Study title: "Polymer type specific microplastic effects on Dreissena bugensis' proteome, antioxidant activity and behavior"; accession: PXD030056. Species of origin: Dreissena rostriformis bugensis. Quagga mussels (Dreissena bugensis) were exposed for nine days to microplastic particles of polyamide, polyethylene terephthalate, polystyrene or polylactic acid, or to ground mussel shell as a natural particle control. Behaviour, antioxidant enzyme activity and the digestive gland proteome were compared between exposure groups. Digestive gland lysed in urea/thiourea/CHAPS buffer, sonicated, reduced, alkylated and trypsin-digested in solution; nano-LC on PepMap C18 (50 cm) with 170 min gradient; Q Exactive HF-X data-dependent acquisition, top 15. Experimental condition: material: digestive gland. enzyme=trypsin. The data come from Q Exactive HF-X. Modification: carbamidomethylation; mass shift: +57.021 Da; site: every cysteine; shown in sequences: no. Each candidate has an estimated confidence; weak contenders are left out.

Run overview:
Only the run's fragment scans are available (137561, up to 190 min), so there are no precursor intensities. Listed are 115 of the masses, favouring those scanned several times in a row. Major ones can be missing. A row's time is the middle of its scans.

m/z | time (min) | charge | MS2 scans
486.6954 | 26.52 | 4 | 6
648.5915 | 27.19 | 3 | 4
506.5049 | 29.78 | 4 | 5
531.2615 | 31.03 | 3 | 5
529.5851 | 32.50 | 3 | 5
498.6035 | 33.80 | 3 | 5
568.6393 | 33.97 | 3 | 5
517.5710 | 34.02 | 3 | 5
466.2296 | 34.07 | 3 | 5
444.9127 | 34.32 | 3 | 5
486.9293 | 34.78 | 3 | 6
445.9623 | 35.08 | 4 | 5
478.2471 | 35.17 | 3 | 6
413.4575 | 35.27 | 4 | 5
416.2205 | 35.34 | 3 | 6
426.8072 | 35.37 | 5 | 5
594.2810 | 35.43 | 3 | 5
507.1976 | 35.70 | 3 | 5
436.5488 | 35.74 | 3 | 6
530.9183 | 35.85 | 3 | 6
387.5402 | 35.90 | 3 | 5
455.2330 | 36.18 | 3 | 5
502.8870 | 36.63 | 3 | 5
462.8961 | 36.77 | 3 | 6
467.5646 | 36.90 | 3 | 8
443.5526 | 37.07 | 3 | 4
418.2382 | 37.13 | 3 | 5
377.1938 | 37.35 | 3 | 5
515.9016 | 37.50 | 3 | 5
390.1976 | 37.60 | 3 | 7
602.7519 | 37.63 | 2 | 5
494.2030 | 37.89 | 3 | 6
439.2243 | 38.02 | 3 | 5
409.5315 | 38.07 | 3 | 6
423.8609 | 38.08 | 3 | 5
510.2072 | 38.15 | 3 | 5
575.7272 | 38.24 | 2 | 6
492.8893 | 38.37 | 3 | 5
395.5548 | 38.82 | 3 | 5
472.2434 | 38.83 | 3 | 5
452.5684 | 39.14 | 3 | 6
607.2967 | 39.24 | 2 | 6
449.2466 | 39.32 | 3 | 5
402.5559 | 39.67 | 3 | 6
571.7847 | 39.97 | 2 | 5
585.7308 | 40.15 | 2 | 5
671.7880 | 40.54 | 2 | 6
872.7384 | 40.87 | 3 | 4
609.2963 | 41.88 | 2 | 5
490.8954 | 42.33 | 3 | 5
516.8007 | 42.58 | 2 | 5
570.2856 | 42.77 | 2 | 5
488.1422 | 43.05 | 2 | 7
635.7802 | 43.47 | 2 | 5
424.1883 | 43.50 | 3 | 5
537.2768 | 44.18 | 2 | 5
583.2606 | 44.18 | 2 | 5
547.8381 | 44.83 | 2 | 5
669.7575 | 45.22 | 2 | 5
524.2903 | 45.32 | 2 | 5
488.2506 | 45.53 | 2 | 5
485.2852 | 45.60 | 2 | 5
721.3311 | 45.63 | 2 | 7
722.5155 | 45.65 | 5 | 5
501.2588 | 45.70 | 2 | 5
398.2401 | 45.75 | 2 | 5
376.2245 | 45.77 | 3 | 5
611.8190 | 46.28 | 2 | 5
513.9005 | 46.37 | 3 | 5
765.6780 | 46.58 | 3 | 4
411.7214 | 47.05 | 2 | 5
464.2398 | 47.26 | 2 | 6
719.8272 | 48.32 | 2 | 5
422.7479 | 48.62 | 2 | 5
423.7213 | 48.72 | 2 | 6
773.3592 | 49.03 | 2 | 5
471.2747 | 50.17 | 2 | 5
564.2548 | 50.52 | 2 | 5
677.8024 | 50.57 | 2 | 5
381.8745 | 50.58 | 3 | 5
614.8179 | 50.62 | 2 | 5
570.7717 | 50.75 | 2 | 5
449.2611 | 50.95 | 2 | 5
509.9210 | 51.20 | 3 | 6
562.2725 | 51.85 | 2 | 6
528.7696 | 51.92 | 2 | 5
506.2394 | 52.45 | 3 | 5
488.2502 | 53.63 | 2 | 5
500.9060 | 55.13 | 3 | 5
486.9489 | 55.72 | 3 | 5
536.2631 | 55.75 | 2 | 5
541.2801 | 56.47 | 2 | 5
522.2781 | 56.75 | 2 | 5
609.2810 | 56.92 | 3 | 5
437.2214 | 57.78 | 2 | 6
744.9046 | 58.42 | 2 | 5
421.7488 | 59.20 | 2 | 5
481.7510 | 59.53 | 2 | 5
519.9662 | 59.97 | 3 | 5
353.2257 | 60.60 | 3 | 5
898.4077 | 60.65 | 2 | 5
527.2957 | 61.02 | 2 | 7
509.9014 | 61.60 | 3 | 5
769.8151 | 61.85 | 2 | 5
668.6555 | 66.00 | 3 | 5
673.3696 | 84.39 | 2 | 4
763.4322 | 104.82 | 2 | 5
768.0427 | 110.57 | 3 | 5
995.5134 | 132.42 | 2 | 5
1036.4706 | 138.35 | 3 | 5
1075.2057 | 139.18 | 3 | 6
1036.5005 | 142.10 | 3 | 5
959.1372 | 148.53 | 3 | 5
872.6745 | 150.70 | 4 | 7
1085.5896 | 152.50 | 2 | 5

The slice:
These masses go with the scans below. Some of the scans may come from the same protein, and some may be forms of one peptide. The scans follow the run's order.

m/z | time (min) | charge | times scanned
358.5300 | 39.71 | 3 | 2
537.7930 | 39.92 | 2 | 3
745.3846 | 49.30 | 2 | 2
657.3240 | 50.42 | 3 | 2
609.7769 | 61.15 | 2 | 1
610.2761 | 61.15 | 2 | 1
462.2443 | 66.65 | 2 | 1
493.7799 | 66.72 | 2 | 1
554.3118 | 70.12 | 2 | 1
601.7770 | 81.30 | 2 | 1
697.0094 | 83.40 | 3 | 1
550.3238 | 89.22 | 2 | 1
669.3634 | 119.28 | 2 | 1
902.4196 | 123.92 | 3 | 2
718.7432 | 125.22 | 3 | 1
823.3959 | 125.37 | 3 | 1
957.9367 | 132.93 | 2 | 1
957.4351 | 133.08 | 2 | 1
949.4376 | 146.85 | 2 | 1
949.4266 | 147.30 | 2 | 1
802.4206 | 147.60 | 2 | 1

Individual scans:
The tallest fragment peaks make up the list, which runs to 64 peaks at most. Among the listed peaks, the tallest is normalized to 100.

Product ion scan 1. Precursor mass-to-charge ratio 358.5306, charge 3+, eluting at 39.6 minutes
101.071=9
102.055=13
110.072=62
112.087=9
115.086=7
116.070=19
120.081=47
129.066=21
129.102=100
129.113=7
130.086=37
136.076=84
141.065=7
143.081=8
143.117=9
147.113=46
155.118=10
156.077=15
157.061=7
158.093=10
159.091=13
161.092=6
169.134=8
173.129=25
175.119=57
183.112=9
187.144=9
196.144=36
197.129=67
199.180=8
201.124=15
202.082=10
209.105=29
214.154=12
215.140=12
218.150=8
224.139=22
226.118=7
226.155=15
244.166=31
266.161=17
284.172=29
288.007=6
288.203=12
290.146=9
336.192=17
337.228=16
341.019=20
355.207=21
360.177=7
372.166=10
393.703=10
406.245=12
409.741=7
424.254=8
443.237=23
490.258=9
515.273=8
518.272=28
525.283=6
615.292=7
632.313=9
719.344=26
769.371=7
Fragment matches:
  147.113 y1 +K
  284.172 y2 +H
  355.207 y3 +A
  518.272 y4 +Y
  632.313 y5 +N
  719.344 y6 +S
  360.177 y6^2
  129.102 y1-H2O
  130.086 y1-NH3
  266.161 y2-H2O
  615.292 y5-NH3
  224.139 b2-H2O
  337.228 b3-H2O
  424.254 b4-H2O
  101.071 a1
  214.154 a2
  372.166 internal YAH
  110.072 Imm-H
  136.076 Imm-Y
Best match: QILSNYAHK
Match probability: 99%

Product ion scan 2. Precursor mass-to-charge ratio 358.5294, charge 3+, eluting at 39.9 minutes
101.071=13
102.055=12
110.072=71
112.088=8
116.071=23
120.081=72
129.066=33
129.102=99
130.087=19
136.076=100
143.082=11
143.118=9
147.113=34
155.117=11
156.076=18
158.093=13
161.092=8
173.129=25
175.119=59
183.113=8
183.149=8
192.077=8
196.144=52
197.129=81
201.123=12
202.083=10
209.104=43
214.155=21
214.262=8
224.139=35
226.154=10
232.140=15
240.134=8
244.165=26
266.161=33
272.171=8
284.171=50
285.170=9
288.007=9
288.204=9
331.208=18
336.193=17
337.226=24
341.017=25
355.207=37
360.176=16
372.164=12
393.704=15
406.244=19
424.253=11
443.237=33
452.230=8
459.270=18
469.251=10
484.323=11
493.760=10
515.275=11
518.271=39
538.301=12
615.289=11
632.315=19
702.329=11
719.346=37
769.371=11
The same precursor as scan 1 and at about the same time. Recurring here: scan 1's y1, y2, y3, y4, y5, y6 and y6^2.
Fragment matches:
  147.113 y1 +K
  284.171 y2 +H
  355.207 y3 +A
  518.271 y4 +Y
  632.315 y5 +N
  719.346 y6 +S
  360.176 y6^2
  129.102 y1-H2O
  130.087 y1-NH3
  266.161 y2-H2O
  615.289 y5-NH3
  224.139 b2-H2O
  337.226 b3-H2O
  424.253 b4-H2O
  538.301 b5-H2O
  101.071 a1
  214.155 a2
  372.164 internal YAH
  110.072 Imm-H
  136.076 Imm-Y
Best match: QILSNYAHK
Match probability: 99%

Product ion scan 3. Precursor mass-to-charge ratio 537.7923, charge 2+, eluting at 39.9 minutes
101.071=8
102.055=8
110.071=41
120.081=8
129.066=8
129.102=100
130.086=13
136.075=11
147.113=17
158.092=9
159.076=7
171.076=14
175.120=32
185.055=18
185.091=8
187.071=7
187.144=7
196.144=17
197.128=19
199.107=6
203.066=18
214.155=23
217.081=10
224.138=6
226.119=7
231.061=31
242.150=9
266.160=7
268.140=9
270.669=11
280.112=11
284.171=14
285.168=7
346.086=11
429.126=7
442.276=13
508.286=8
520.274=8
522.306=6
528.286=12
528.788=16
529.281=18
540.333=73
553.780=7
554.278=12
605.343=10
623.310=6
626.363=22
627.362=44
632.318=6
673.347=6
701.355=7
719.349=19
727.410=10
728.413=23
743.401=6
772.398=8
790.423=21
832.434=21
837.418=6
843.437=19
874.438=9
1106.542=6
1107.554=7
Fragment matches:
  147.113 y1 +K
  284.171 y2 +H
  632.318 y5 +NYA
  719.349 y6 +S
  832.434 y7 +L
  242.150 b2 +QI
  790.423 b7
  129.102 y1-H2O
  130.086 y1-NH3
  266.160 y2-H2O
  224.138 b2-H2O
  701.355 b6-H2O
  772.398 b7-H2O
  101.071 a1
  214.155 a2
  528.286 precursor-H2O^2
  110.071 Imm-H
  136.075 Imm-Y
  528.788 precursor-H2O^2 M+1
Best match: QILSNYAHK at M+1
Match probability: 99%

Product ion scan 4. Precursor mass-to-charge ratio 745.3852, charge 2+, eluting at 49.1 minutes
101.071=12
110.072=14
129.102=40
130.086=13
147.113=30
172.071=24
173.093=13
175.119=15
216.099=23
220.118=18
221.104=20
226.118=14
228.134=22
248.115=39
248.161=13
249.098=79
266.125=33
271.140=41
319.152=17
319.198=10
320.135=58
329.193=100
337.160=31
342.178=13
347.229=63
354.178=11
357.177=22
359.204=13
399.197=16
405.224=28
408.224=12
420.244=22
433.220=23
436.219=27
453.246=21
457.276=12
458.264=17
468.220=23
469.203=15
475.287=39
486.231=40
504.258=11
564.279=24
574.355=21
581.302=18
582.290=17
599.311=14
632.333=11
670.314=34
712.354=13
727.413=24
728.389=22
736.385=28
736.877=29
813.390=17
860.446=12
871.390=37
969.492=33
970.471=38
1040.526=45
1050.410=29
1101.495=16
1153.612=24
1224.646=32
Fragment matches: no ion series assigned
Best match: no peptide assigned

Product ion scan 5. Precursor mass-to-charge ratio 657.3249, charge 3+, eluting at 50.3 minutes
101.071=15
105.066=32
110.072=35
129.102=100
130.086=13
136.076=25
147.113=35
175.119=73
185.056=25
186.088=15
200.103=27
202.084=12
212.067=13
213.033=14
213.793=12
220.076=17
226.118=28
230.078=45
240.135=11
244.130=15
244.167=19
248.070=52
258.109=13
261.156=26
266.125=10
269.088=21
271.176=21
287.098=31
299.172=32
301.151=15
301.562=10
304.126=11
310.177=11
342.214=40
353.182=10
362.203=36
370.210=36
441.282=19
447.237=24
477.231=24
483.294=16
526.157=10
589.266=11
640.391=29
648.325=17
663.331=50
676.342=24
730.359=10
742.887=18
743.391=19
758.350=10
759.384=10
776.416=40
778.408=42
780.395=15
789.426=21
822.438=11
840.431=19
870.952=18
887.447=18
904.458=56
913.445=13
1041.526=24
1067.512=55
Fragment matches:
  147.113 y1 +K
  261.156 y2 +N
  362.203 y3 +T
  477.231 y4 +D
  663.331 y6 +SV
  776.416 y7 +I
  1041.526 y9 +HQ
  742.887 y13^2
  778.408 y14^2 +A
  870.952 y16^2 +GQ
  230.078 b2 +DN
  287.098 b3 +G
  129.102 y1-H2O
  130.086 y1-NH3
  244.130 y2-NH3
  759.384 y7-NH3
  887.447 y8-NH3
  212.067 b2-H2O
  269.088 b3-H2O
  589.266 b11-NH3^2
  202.084 a2
  101.071 Imm-Q
  110.072 Imm-H
  743.391 y13^2 M+1
Best match: DNGQASDKIHQISVDTNK
Match probability: 99%

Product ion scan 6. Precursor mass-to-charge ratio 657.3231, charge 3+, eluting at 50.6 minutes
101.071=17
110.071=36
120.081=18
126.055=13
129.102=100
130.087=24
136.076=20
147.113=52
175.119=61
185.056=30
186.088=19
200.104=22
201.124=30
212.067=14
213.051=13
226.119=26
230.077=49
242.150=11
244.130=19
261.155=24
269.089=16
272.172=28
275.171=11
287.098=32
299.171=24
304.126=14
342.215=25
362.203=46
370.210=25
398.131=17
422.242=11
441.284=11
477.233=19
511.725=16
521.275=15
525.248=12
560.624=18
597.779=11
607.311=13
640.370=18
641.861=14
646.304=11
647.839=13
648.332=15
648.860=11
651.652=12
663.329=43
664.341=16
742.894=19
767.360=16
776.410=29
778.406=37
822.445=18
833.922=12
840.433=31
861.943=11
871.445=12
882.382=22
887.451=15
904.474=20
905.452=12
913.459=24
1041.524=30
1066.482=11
The same precursor as scan 5 and at about the same time. Recurring here: that scan's y2, y3, y4, y6, y7, y9, y13^2 and y14^2.
Fragment matches:
  147.113 y1 +K
  261.155 y2 +N
  362.203 y3 +T
  477.233 y4 +D
  663.329 y6 +SV
  776.410 y7 +I
  904.474 y8 +Q
  1041.524 y9 +H
  521.275 y9^2
  641.861 y11^2 +KI
  742.894 y13^2 +SD
  778.406 y14^2 +A
  230.077 b2 +DN
  287.098 b3 +G
  1066.482 b10
  597.779 b11^2 +Q
  129.102 y1-H2O
  130.087 y1-NH3
  244.130 y2-NH3
  646.304 y6-NH3
  887.451 y8-NH3
  833.922 y15-NH3^2
  861.943 y16-H2O^2
  212.067 b2-H2O
  213.051 b2-NH3
  269.089 b3-H2O
  398.131 b4-NH3
  651.652 precursor-NH3^3
  186.088 internal GQ
  200.104 internal QA
  201.124 internal IS
  242.150 internal QI
  101.071 Imm-Q
  110.071 Imm-H
Best match: DNGQASDKIHQISVDTNK
Match probability: 99%

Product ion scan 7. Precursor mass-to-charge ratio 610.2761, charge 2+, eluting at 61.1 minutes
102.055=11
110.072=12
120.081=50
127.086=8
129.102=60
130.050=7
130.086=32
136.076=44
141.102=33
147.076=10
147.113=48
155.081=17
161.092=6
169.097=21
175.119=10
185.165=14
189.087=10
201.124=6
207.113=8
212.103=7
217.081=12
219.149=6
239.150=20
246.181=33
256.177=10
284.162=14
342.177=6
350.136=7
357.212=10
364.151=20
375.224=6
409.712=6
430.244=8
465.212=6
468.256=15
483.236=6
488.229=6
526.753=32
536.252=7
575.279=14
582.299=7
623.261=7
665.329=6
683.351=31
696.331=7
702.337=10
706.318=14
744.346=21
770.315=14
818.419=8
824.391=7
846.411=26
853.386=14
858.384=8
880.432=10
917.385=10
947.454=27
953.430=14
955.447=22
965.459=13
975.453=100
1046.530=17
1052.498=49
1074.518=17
Fragment matches:
  147.113 y1 +K
  465.212 y4 +CSA
  536.252 y5 +A
  770.315 y7 +SM(+15.99)
  917.385 y8 +F
  189.087 b2 +ST
  129.102 y1-H2O
  130.086 y1-NH3
  201.124 y2-NH3
  706.318 y7-CH4SO
  853.386 y8-CH4SO
  284.162 b3-H2O
  161.092 a2
  120.081 Imm-F
Best match: STLFSM(+15.99)ACSAK at M+1
Match probability: 99%

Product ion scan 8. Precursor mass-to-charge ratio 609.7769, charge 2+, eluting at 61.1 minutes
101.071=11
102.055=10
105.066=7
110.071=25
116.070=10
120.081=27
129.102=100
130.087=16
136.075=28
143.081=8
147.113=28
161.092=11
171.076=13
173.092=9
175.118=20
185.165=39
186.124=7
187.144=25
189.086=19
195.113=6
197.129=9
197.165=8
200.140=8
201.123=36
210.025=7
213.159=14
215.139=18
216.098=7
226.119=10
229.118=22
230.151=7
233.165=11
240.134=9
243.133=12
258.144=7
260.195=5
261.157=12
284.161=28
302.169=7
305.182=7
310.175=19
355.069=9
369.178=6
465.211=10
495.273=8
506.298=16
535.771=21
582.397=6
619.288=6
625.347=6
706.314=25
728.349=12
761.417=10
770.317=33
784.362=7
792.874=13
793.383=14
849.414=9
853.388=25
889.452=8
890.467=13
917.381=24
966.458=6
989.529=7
Fragment matches:
  147.113 y1 +K
  305.182 y3 +SA
  465.211 y4 +C
  770.317 y7 +SM(+15.99)A
  917.381 y8 +F
  189.086 b2 +ST
  302.169 b3 +L
  129.102 y1-H2O
  130.087 y1-NH3
  200.140 y2-H2O
  201.123 y2-NH3
  619.288 y6-CH4SO
  706.314 y7-CH4SO
  853.388 y8-CH4SO
  171.076 b2-H2O
  284.161 b3-H2O
  161.092 a2
  120.081 Imm-F
Best match: STLFSM(+15.99)ACSAK
Match probability: 99%

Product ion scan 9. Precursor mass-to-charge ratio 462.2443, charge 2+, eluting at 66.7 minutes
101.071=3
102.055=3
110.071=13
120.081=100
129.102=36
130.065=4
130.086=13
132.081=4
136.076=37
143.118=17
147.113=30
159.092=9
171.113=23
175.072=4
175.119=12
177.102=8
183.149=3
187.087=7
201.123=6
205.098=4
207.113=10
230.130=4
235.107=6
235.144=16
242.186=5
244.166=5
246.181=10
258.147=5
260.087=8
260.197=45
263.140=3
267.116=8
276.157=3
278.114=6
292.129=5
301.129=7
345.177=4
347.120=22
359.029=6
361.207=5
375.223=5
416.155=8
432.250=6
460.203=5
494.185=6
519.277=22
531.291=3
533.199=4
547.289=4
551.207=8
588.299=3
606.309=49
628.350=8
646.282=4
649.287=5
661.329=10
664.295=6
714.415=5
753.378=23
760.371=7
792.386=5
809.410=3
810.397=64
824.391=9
Fragment matches:
  147.113 y1 +K
  260.197 y2 +I
  375.223 y3 +D
  432.250 y4 +G
  519.277 y5 +S
  606.309 y6 +S
  753.378 y7 +F
  810.397 y8 +G
  171.113 b2 +LG
  664.295 b7
  129.102 y1-H2O
  130.086 y1-NH3
  242.186 y2-H2O
  588.299 y6-H2O
  792.386 y8-H2O
  646.282 b7-H2O
  143.118 a2
  175.072 internal SS
  177.102 internal GF-CO
  205.098 internal GF
  207.113 internal FS-CO
  235.107 internal FS
  260.087 internal SGD
  292.129 internal GFS
  347.120 internal SSGD
  120.081 Imm-F
Best match: LGFSSGDIK
Match probability: 99%

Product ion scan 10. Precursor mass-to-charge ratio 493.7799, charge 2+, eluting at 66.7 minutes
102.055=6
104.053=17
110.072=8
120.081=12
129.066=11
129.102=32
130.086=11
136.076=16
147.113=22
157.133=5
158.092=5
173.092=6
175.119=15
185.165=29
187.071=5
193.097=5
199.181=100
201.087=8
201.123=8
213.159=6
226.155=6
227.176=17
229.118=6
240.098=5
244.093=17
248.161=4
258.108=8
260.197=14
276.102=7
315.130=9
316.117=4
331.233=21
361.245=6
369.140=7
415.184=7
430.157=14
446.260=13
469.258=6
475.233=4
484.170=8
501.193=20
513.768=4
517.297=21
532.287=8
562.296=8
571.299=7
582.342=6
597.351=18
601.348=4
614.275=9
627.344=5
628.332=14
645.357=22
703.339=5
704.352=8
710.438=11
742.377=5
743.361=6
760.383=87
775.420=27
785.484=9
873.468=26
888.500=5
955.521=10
Fragment matches:
  147.113 y1 +K
  260.197 y2 +L
  331.233 y3 +A
  446.260 y4 +D
  517.297 y5 +A
  645.357 y6 +Q
  760.383 y7 +D
  873.468 y8 +L
  227.176 b2 +LL
  129.102 y1-H2O
  130.086 y1-NH3
  627.344 y6-H2O
  628.332 y6-NH3
  742.377 y7-H2O
  743.361 y7-NH3
  199.181 a2
  187.071 internal AD
  201.123 internal LD-CO
  229.118 internal LD
  244.093 internal DQ
  258.108 internal ADA
  315.130 internal DQA
  430.157 internal DQAD
Best match: LLDQADALK
Match probability: 99%

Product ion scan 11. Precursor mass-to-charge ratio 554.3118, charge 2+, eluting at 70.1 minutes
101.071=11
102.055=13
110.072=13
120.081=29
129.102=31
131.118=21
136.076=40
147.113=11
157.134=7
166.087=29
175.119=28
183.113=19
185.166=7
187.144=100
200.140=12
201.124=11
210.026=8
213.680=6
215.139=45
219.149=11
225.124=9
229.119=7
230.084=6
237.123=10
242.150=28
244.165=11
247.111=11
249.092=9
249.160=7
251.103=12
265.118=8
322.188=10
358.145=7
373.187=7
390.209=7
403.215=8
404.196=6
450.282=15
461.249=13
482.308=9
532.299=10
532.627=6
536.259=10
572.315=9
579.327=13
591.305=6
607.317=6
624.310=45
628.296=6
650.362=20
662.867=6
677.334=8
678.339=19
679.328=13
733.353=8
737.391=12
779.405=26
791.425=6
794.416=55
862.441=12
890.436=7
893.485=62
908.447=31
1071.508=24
Fragment matches:
  175.119 y1 +R
  390.209 y3 +TN
  461.249 y4 +A
  624.310 y5 +Y
  737.391 y6 +I
  794.416 y7 +G
  893.485 y8 +V
  215.139 b2 +TI
  373.187 y3-NH3
  187.144 a2
  136.076 Imm-Y
Best match: TIVGIYATNR
Match probability: 99%

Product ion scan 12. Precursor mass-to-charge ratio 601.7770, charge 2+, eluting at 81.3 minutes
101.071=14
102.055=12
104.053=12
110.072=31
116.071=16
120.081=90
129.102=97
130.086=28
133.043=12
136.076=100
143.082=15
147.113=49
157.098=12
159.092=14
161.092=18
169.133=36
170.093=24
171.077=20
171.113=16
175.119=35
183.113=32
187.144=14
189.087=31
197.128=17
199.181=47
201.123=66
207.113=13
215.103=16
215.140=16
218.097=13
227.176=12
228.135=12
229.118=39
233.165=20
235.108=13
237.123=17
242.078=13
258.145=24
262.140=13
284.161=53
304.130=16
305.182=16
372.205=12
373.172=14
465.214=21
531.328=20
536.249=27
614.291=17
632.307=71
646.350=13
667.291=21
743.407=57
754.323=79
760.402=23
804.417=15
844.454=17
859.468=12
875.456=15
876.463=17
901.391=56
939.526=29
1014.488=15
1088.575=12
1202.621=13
Compared with scan 8, this peptide measures about 16.00 Da lighter. Shared peaks include scan 8's b2, y1, y3 and y4. Shifted by that mass: scan 8's y7 to 754.323, y8 to 901.391.
Fragment matches:
  147.113 y1 +K
  305.182 y3 +SA
  465.214 y4 +C
  536.249 y5 +A
  667.291 y6 +M
  754.323 y7 +S
  901.391 y8 +F
  189.087 b2 +ST
  129.102 y1-H2O
  130.086 y1-NH3
  201.123 y2-NH3
  171.077 b2-H2O
  284.161 b3-H2O
  161.092 a2
  104.053 Imm-M
  120.081 Imm-F
  133.043 Imm-C(cam)
Best match: STLFSMACSAK
Match probability: 90%

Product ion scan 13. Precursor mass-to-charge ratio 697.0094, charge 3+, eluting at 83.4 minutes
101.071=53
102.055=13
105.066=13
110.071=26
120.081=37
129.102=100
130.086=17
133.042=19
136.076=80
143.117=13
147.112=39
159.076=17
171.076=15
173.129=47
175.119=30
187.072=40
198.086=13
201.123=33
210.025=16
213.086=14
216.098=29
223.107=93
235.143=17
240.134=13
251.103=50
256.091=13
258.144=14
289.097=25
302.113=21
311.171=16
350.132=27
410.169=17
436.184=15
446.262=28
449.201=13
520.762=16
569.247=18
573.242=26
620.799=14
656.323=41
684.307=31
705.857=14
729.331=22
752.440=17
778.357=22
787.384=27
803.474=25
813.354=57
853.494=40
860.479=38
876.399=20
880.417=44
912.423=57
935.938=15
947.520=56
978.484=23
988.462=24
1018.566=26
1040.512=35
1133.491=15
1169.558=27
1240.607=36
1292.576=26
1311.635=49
Fragment matches:
  175.119 y1 +R
  684.307 y5
  813.354 y6 +E
  912.423 y7 +V
  1040.512 y8 +K
  520.762 y8^2
  1169.558 y9 +E
  1240.607 y10 +A
  620.799 y10^2
  1311.635 y11 +A
  656.323 y11^2
  705.857 y12^2 +V
  787.384 y13^2 +Y
  880.417 y15^2 +GE
  201.123 b2 +LS
  935.938 y16-NH3^2
  311.171 b3-H2O
  173.129 a2
  350.132 internal GEY
  449.201 internal GEYV
  101.071 Imm-Q
  102.055 Imm-E
  136.076 Imm-Y
Best match: LSQGEYVAAEKVENTYMR at M+1
Match probability: 99%

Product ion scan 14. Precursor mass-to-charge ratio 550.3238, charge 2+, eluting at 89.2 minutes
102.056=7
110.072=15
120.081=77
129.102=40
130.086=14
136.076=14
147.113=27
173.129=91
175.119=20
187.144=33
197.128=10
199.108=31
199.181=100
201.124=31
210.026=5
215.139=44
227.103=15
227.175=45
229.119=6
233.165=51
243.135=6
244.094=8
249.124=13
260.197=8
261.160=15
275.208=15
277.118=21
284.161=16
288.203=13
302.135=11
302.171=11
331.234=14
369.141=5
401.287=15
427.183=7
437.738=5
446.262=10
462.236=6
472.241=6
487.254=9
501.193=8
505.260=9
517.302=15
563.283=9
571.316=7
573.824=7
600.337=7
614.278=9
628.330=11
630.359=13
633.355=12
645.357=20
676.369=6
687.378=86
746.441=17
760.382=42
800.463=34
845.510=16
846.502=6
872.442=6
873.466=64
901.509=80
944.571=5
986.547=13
Compared with scan 10, this peptide measures about 113.09 Da heavier. Recurring here: scan 10's y1, y2, y3, y4, y5, y6, y7 and y8.
Fragment matches:
  147.113 y1 +K
  260.197 y2 +L
  331.234 y3 +A
  446.262 y4 +D
  517.302 y5 +A
  645.357 y6 +Q
  760.382 y7 +D
  873.466 y8 +L
  986.547 y9 +L
  227.175 b2 +LL
  129.102 y1-H2O
  130.086 y1-NH3
  628.330 y6-NH3
  199.181 a2
Best match: LLLDQADALK
Match probability: 99%
Apparently also in the isolation window: SITLGNDLIR/2 at m/z 551.32, with y1 175.119, b2 201.124, y2 288.203, b3 302.171, y3 401.287, y5 630.359, y6 687.378, y7 800.463, y8 901.509

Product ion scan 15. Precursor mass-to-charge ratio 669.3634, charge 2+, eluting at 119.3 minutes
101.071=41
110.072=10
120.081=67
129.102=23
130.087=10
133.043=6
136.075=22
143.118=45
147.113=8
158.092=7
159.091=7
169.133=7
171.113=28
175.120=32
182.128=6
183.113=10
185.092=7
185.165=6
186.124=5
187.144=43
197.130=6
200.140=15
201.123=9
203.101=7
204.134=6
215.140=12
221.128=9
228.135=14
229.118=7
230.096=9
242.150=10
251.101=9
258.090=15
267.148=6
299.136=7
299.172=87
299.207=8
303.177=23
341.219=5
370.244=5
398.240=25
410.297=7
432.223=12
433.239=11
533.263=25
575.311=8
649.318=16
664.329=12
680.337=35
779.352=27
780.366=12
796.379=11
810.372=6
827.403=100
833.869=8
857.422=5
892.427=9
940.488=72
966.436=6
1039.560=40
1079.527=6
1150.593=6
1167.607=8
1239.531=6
Fragment matches:
  175.120 y1 +R
  303.177 y3 +GA
  432.223 y4 +E
  533.263 y5 +T
  680.337 y6 +F
  827.403 y7 +F
  940.488 y8 +I
  1039.560 y9 +V
  1167.607 y10 +Q
  171.113 b2 +GI
  299.172 b3 +Q
  398.240 b4 +V
  158.092 y1-NH3
  810.372 y7-NH3
  1150.593 y10-NH3
  575.311 y10-H2O^2
  143.118 a2
  370.244 a4
  200.140 internal QV-CO
  228.135 internal QV
  242.150 internal IQ
  341.219 internal IQV
  101.071 Imm-Q
  120.081 Imm-F
Best match: GIQVIFFTEGAR
Match probability: 99%

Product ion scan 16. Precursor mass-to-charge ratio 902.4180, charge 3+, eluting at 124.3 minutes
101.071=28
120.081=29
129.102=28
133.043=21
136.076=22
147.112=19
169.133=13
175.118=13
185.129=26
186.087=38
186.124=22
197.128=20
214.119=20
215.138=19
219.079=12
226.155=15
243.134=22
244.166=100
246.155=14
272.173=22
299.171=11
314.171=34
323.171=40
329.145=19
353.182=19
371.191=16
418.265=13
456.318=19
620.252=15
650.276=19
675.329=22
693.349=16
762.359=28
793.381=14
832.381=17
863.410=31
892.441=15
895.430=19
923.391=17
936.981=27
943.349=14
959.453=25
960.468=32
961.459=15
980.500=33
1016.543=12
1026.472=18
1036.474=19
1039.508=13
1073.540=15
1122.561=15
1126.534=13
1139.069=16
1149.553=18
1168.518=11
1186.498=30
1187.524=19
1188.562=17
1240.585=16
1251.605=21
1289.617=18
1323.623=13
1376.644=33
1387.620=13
Fragment matches:
  147.112 y1 +K
  244.166 y2 +P
  675.329 y7
  762.359 y8 +S
  863.410 y9 +T
  1026.472 y10 +Y
  1186.498 y11 +C
  243.134 b2 +EL
  371.191 b3 +Q
  693.349 b6 +PPQ
  129.102 y1-H2O
  226.155 y2-H2O
  353.182 b3-H2O
  215.138 a2
  323.171 internal QPP
  650.276 internal PPQPDD
  101.071 Imm-Q
  133.043 Imm-C(cam)
  136.076 Imm-Y
Best match: ELQPPQPDDLCLICYTSGTTGDPK
Match probability: 90%

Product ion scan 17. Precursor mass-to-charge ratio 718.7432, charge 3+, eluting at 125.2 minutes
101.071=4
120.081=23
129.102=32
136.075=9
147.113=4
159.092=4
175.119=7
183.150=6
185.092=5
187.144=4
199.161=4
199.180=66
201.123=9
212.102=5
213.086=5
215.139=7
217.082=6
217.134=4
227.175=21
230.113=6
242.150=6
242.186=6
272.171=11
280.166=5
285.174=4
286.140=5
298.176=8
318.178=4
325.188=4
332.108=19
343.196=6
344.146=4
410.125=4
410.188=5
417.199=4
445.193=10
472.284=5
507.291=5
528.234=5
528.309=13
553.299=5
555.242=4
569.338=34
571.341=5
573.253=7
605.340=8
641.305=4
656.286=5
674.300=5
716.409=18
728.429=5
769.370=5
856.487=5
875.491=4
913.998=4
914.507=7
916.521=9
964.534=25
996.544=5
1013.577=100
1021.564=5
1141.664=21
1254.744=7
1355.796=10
Fragment matches:
  175.119 y1 +R
  272.171 y2 +P
  472.284 y4 +TV
  569.338 y5 +P
  285.174 y5^2
  716.409 y6 +F
  916.521 y8 +TV
  1013.577 y9 +P
  507.291 y9^2
  571.341 y10^2 +K
  1254.744 y11 +L
  1355.796 y12 +T
  856.487 y15^2 +DLQ
  913.998 y16^2 +D
  964.534 y17^2 +T
  227.175 b2 +LL
  1141.664 b10
  199.180 a2
  187.144 internal LT-CO
  201.123 internal TV
  212.102 internal QT-H2O
  215.139 internal LT
  217.082 internal TD
  230.113 internal QT
  242.150 internal LQ
  242.186 internal LK
  280.166 internal PTV-H2O
  298.176 internal PTV
  325.188 internal LQT-H2O
  332.108 internal TDD
  343.196 internal LQT
  344.146 internal DDL
  445.193 internal LTDD
  101.071 Imm-Q
  120.081 Imm-F
  914.507 y16^2 M+1
Best match: LLTDDLQTLKPTVFPTVPR
Match probability: 99%

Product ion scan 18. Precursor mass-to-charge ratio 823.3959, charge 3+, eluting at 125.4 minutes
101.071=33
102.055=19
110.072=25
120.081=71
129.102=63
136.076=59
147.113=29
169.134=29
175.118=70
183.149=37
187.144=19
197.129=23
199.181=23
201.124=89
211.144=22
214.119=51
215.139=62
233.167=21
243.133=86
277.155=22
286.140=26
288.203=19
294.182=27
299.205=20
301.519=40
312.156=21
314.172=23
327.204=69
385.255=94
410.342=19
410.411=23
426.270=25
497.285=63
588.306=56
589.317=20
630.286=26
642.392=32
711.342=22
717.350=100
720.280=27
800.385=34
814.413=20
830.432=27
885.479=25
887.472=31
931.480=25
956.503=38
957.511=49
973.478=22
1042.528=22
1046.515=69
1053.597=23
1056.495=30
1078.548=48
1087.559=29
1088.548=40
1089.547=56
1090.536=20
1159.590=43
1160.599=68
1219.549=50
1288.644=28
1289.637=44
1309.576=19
Fragment matches:
  175.118 y1 +R
  588.306 y5
  717.350 y6 +E
  830.432 y7 +I
  931.480 y8 +T
  1046.515 y9 +D
  1159.590 y10 +I
  1056.495 y18^2
  286.140 b3 +DLG
  1309.576 b12
  201.124 a2
  314.172 internal IEA
  101.071 Imm-Q
  102.055 Imm-E
  110.072 Imm-H
Best match: DLGAMIHEQGEQIDTIEANVER
Match probability: 90%

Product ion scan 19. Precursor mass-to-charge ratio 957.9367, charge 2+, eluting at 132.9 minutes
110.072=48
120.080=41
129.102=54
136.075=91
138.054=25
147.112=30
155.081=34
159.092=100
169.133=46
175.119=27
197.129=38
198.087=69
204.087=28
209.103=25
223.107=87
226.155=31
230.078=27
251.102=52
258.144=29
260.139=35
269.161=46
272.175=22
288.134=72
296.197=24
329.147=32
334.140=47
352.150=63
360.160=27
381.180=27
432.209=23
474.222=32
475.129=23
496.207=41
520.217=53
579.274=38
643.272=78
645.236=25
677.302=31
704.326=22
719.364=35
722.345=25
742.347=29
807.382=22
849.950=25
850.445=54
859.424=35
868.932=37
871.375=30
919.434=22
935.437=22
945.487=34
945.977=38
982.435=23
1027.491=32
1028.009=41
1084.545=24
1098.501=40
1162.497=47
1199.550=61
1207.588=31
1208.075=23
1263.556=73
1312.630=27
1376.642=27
Fragment matches:
  147.112 y1 +K
  381.180 y3 +M(+15.99)S
  496.207 y4 +D
  643.272 y5 +F
  742.347 y6 +V
  871.375 y7 +E
  1162.497 y9 +YQ
  1263.556 y10 +T
  1376.642 y11 +L
  251.102 b2 +SY
  352.150 b3 +T
  129.102 y1-H2O
  432.209 y4-CH4SO
  579.274 y5-CH4SO
  807.382 y7-CH4SO
  1098.501 y9-CH4SO
  1199.550 y10-CH4SO
  334.140 b3-H2O
  520.217 b4-H2O
  223.107 a2
  120.080 Imm-F
  136.075 Imm-Y
  159.092 Imm-W
Best match: SYTWLTYQEVFDM(+15.99)SK at M+1
Match probability: 99%

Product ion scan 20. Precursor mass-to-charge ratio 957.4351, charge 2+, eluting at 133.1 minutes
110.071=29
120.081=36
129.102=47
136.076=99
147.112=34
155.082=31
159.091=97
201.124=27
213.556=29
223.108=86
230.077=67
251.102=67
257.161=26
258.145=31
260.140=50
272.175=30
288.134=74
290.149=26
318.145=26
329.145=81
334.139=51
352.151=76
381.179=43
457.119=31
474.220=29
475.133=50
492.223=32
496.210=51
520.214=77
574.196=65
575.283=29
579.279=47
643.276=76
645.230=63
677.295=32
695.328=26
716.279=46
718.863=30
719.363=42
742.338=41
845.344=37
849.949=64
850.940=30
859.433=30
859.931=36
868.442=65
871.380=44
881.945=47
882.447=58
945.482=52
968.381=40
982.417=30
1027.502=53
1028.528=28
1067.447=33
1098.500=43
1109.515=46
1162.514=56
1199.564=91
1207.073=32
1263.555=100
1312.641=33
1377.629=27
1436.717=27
Fragment matches:
  147.112 y1 +K
  381.179 y3 +M(+15.99)S
  496.210 y4 +D
  643.276 y5 +F
  742.338 y6 +V
  871.380 y7 +E
  1162.514 y9 +YQ
  1263.555 y10 +T
  251.102 b2 +SY
  352.151 b3 +T
  129.102 y1-H2O
  579.279 y5-CH4SO
  982.417 y8-NH3
  1199.564 y10-CH4SO
  1312.641 y11-CH4SO
  334.139 b3-H2O
  520.214 b4-H2O
  223.108 a2
  120.081 Imm-F
  136.076 Imm-Y
  159.091 Imm-W
Best match: SYTWLTYQEVFDM(+15.99)SK
Match probability: 99%

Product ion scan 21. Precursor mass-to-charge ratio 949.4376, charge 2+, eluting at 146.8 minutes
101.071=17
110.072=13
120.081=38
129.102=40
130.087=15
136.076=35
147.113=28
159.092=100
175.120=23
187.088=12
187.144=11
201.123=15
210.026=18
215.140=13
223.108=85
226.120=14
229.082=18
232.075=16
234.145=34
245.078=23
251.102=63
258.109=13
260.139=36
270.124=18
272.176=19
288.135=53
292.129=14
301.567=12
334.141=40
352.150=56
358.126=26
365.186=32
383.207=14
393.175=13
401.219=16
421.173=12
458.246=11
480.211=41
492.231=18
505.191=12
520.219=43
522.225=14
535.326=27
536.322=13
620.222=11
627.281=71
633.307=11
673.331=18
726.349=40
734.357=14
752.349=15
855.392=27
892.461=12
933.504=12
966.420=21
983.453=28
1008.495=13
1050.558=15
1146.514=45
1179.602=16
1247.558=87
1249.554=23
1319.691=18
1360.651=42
Against scan 20, this peptide measures about 16.00 Da lighter. The peaks in common include that scan's b2, b3 and y1. Shifted by that mass: scan 20's y3 to 365.186, y4 to 480.211, y5 to 627.281, y6 to 726.349, y7 to 855.392.
Fragment matches:
  147.113 y1 +K
  234.145 y2 +S
  365.186 y3 +M
  480.211 y4 +D
  627.281 y5 +F
  726.349 y6 +V
  855.392 y7 +E
  983.453 y8 +Q
  492.231 y8^2
  1146.514 y9 +Y
  1247.558 y10 +T
  1360.651 y11 +L
  251.102 b2 +SY
  352.150 b3 +T
  752.349 b6 +WLT
  129.102 y1-H2O
  130.087 y1-NH3
  966.420 y8-NH3
  334.141 b3-H2O
  520.219 b4-H2O
  633.307 b5-H2O
  734.357 b6-H2O
  223.108 a2
  187.144 internal LT-CO
  215.140 internal LT
  258.109 internal QE
  260.139 internal TW-CO
  270.124 internal TW-H2O
  288.135 internal TW
  292.129 internal YQ
  383.207 internal TWL-H2O
  393.175 internal TYQ
  401.219 internal TWL
  421.173 internal YQE
  101.071 Imm-Q
  120.081 Imm-F
  136.076 Imm-Y
  159.092 Imm-W
Best match: SYTWLTYQEVFDMSK
Match probability: 99%

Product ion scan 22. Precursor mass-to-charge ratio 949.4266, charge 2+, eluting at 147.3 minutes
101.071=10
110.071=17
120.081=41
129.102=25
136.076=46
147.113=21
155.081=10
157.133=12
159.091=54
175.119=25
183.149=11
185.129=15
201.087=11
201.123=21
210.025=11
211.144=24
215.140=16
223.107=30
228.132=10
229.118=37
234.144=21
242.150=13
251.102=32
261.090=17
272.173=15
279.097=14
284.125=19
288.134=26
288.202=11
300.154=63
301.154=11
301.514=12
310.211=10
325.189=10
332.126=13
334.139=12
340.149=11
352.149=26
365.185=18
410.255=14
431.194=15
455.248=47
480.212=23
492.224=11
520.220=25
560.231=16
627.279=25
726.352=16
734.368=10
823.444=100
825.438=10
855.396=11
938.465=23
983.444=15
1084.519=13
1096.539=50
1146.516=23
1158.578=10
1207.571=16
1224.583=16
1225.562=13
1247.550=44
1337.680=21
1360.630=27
Same precursor as scan 21 and at about the same time. Recurring here: scan 21's y5, y6, y7, y8, y8^2, y9, y10 and y11.
Fragment matches:
  147.113 y1 +K
  234.144 y2 +S
  365.185 y3 +M
  480.212 y4 +D
  627.279 y5 +F
  726.352 y6 +V
  855.396 y7 +E
  983.444 y8 +Q
  492.224 y8^2
  1146.516 y9 +Y
  1247.550 y10 +T
  1360.630 y11 +L
  251.102 b2 +SY
  352.149 b3 +T
  129.102 y1-H2O
  334.139 b3-H2O
  520.220 b4-H2O
  223.107 a2
  101.071 Imm-Q
  120.081 Imm-F
  136.076 Imm-Y
  159.091 Imm-W
Best match: SYTWLTYQEVFDMSK
Match probability: 90%

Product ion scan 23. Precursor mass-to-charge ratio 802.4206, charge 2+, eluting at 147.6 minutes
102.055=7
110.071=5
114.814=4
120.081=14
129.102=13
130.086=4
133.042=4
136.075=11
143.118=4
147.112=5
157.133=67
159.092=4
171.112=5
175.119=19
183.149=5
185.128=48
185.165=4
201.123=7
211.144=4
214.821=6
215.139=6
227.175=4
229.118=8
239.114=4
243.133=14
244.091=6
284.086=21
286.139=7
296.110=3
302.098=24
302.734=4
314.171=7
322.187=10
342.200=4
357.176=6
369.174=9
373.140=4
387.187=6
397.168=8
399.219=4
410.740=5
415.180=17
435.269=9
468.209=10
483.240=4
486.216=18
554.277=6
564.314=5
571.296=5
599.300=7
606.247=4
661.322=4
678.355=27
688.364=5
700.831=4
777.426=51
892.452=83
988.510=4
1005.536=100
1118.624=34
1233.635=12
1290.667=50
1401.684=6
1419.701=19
Fragment matches:
  175.119 y1 +R
  322.187 y2 +F
  435.269 y3 +I
  564.314 y4 +E
  678.355 y5 +N
  777.426 y6 +V
  892.452 y7 +D
  1005.536 y8 +L
  1118.624 y9 +I
  1233.635 y10 +D
  1290.667 y11 +G
  1419.701 y12 +E
  185.128 b2 +AL
  314.171 b3 +E
  486.216 b5 +GD
  599.300 b6 +I
  661.322 y5-NH3
  988.510 y8-NH3
  1401.684 y12-H2O
  468.209 b5-H2O
  157.133 a2
  201.123 internal DI-CO
  215.139 internal LE-CO
  227.175 internal IL
  229.118 internal DI
  243.133 internal LE
  244.091 internal NE
  284.086 internal EGD-H2O
  286.139 internal GDI
  302.098 internal EGD
  342.200 internal DIL
  357.176 internal NEI
  415.180 internal LEGD
  102.055 Imm-E
  120.081 Imm-F
Best match: ALEGDILDVNEIFR
Match probability: 99%

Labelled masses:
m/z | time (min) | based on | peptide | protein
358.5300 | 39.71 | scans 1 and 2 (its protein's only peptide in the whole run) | QILSNYAHK | ER membrane protein complex subunit 2 (A0A9D3Z3X6) (rests on one peptide)
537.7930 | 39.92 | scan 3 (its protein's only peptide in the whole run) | QILSNYAHK at M+1 | ER membrane protein complex subunit 2 (A0A9D3Z3X6) (rests on one peptide)
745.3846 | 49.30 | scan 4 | unlabelled | -
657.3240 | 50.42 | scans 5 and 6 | DNGQASDKIHQISVDTNK | t-SNARE coiled-coil homology domain-containing protein (A0A9D4MV06)
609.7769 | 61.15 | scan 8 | STLFSM(+15.99)ACSAK | Long-chain-fatty-acid--CoA ligase (A0A9D4M575)
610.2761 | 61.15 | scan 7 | STLFSM(+15.99)ACSAK at M+1 | Long-chain-fatty-acid--CoA ligase (A0A9D4M575)
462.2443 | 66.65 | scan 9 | LGFSSGDIK | Long-chain-fatty-acid--CoA ligase (A0A9D4M575)
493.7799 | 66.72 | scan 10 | LLDQADALK | Long-chain-fatty-acid--CoA ligase (A0A9D4M575)
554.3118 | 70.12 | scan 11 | TIVGIYATNR | Long-chain-fatty-acid--CoA ligase (A0A9D4M575)
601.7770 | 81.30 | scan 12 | STLFSMACSAK | Long-chain-fatty-acid--CoA ligase (A0A9D4M575)
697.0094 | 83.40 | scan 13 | LSQGEYVAAEKVENTYMR at M+1 | Long-chain-fatty-acid--CoA ligase (A0A9D4M575)
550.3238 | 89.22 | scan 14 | LLLDQADALK | Long-chain-fatty-acid--CoA ligase (A0A9D4M575)
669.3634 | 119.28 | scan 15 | GIQVIFFTEGAR | Long-chain-fatty-acid--CoA ligase (A0A9D4M575)
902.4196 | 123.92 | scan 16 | ELQPPQPDDLCLICYTSGTTGDPK | Long-chain-fatty-acid--CoA ligase (A0A9D4M575)
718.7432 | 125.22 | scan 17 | LLTDDLQTLKPTVFPTVPR | Long-chain-fatty-acid--CoA ligase (A0A9D4M575)
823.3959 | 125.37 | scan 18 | DLGAMIHEQGEQIDTIEANVER | t-SNARE coiled-coil homology domain-containing protein (A0A9D4MV06)
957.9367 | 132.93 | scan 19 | SYTWLTYQEVFDM(+15.99)SK at M+1 | Long-chain-fatty-acid--CoA ligase (A0A9D4M575)
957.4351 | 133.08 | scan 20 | SYTWLTYQEVFDM(+15.99)SK | Long-chain-fatty-acid--CoA ligase (A0A9D4M575)
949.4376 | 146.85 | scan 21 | SYTWLTYQEVFDMSK | Long-chain-fatty-acid--CoA ligase (A0A9D4M575)
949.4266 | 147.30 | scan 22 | SYTWLTYQEVFDMSK | Long-chain-fatty-acid--CoA ligase (A0A9D4M575)
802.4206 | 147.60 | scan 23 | ALEGDILDVNEIFR | t-SNARE coiled-coil homology domain-containing protein (A0A9D4MV06)

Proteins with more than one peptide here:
- Scans 5, 6, 18 and 23: 3 peptides of t-SNARE coiled-coil homology domain-containing protein (DPMN_006300, A0A9D4MV06, Dreissena polymorpha). These scans cover residues 65-82 and 189-224 of its 274 residues.
- Scans 7, 8, 9, 10, 11, 12, 13, 14, 15, 16, 17, 19, 20, 21 and 22: 10 peptides of Long-chain-fatty-acid--CoA ligase (DPMN_032530, A0A9D4M575, Dreissena polymorpha). These scans cover residues 109-123, 140-149, 200-209, 251-274, 320-359, 379-389 and 554-571 of its 692 residues.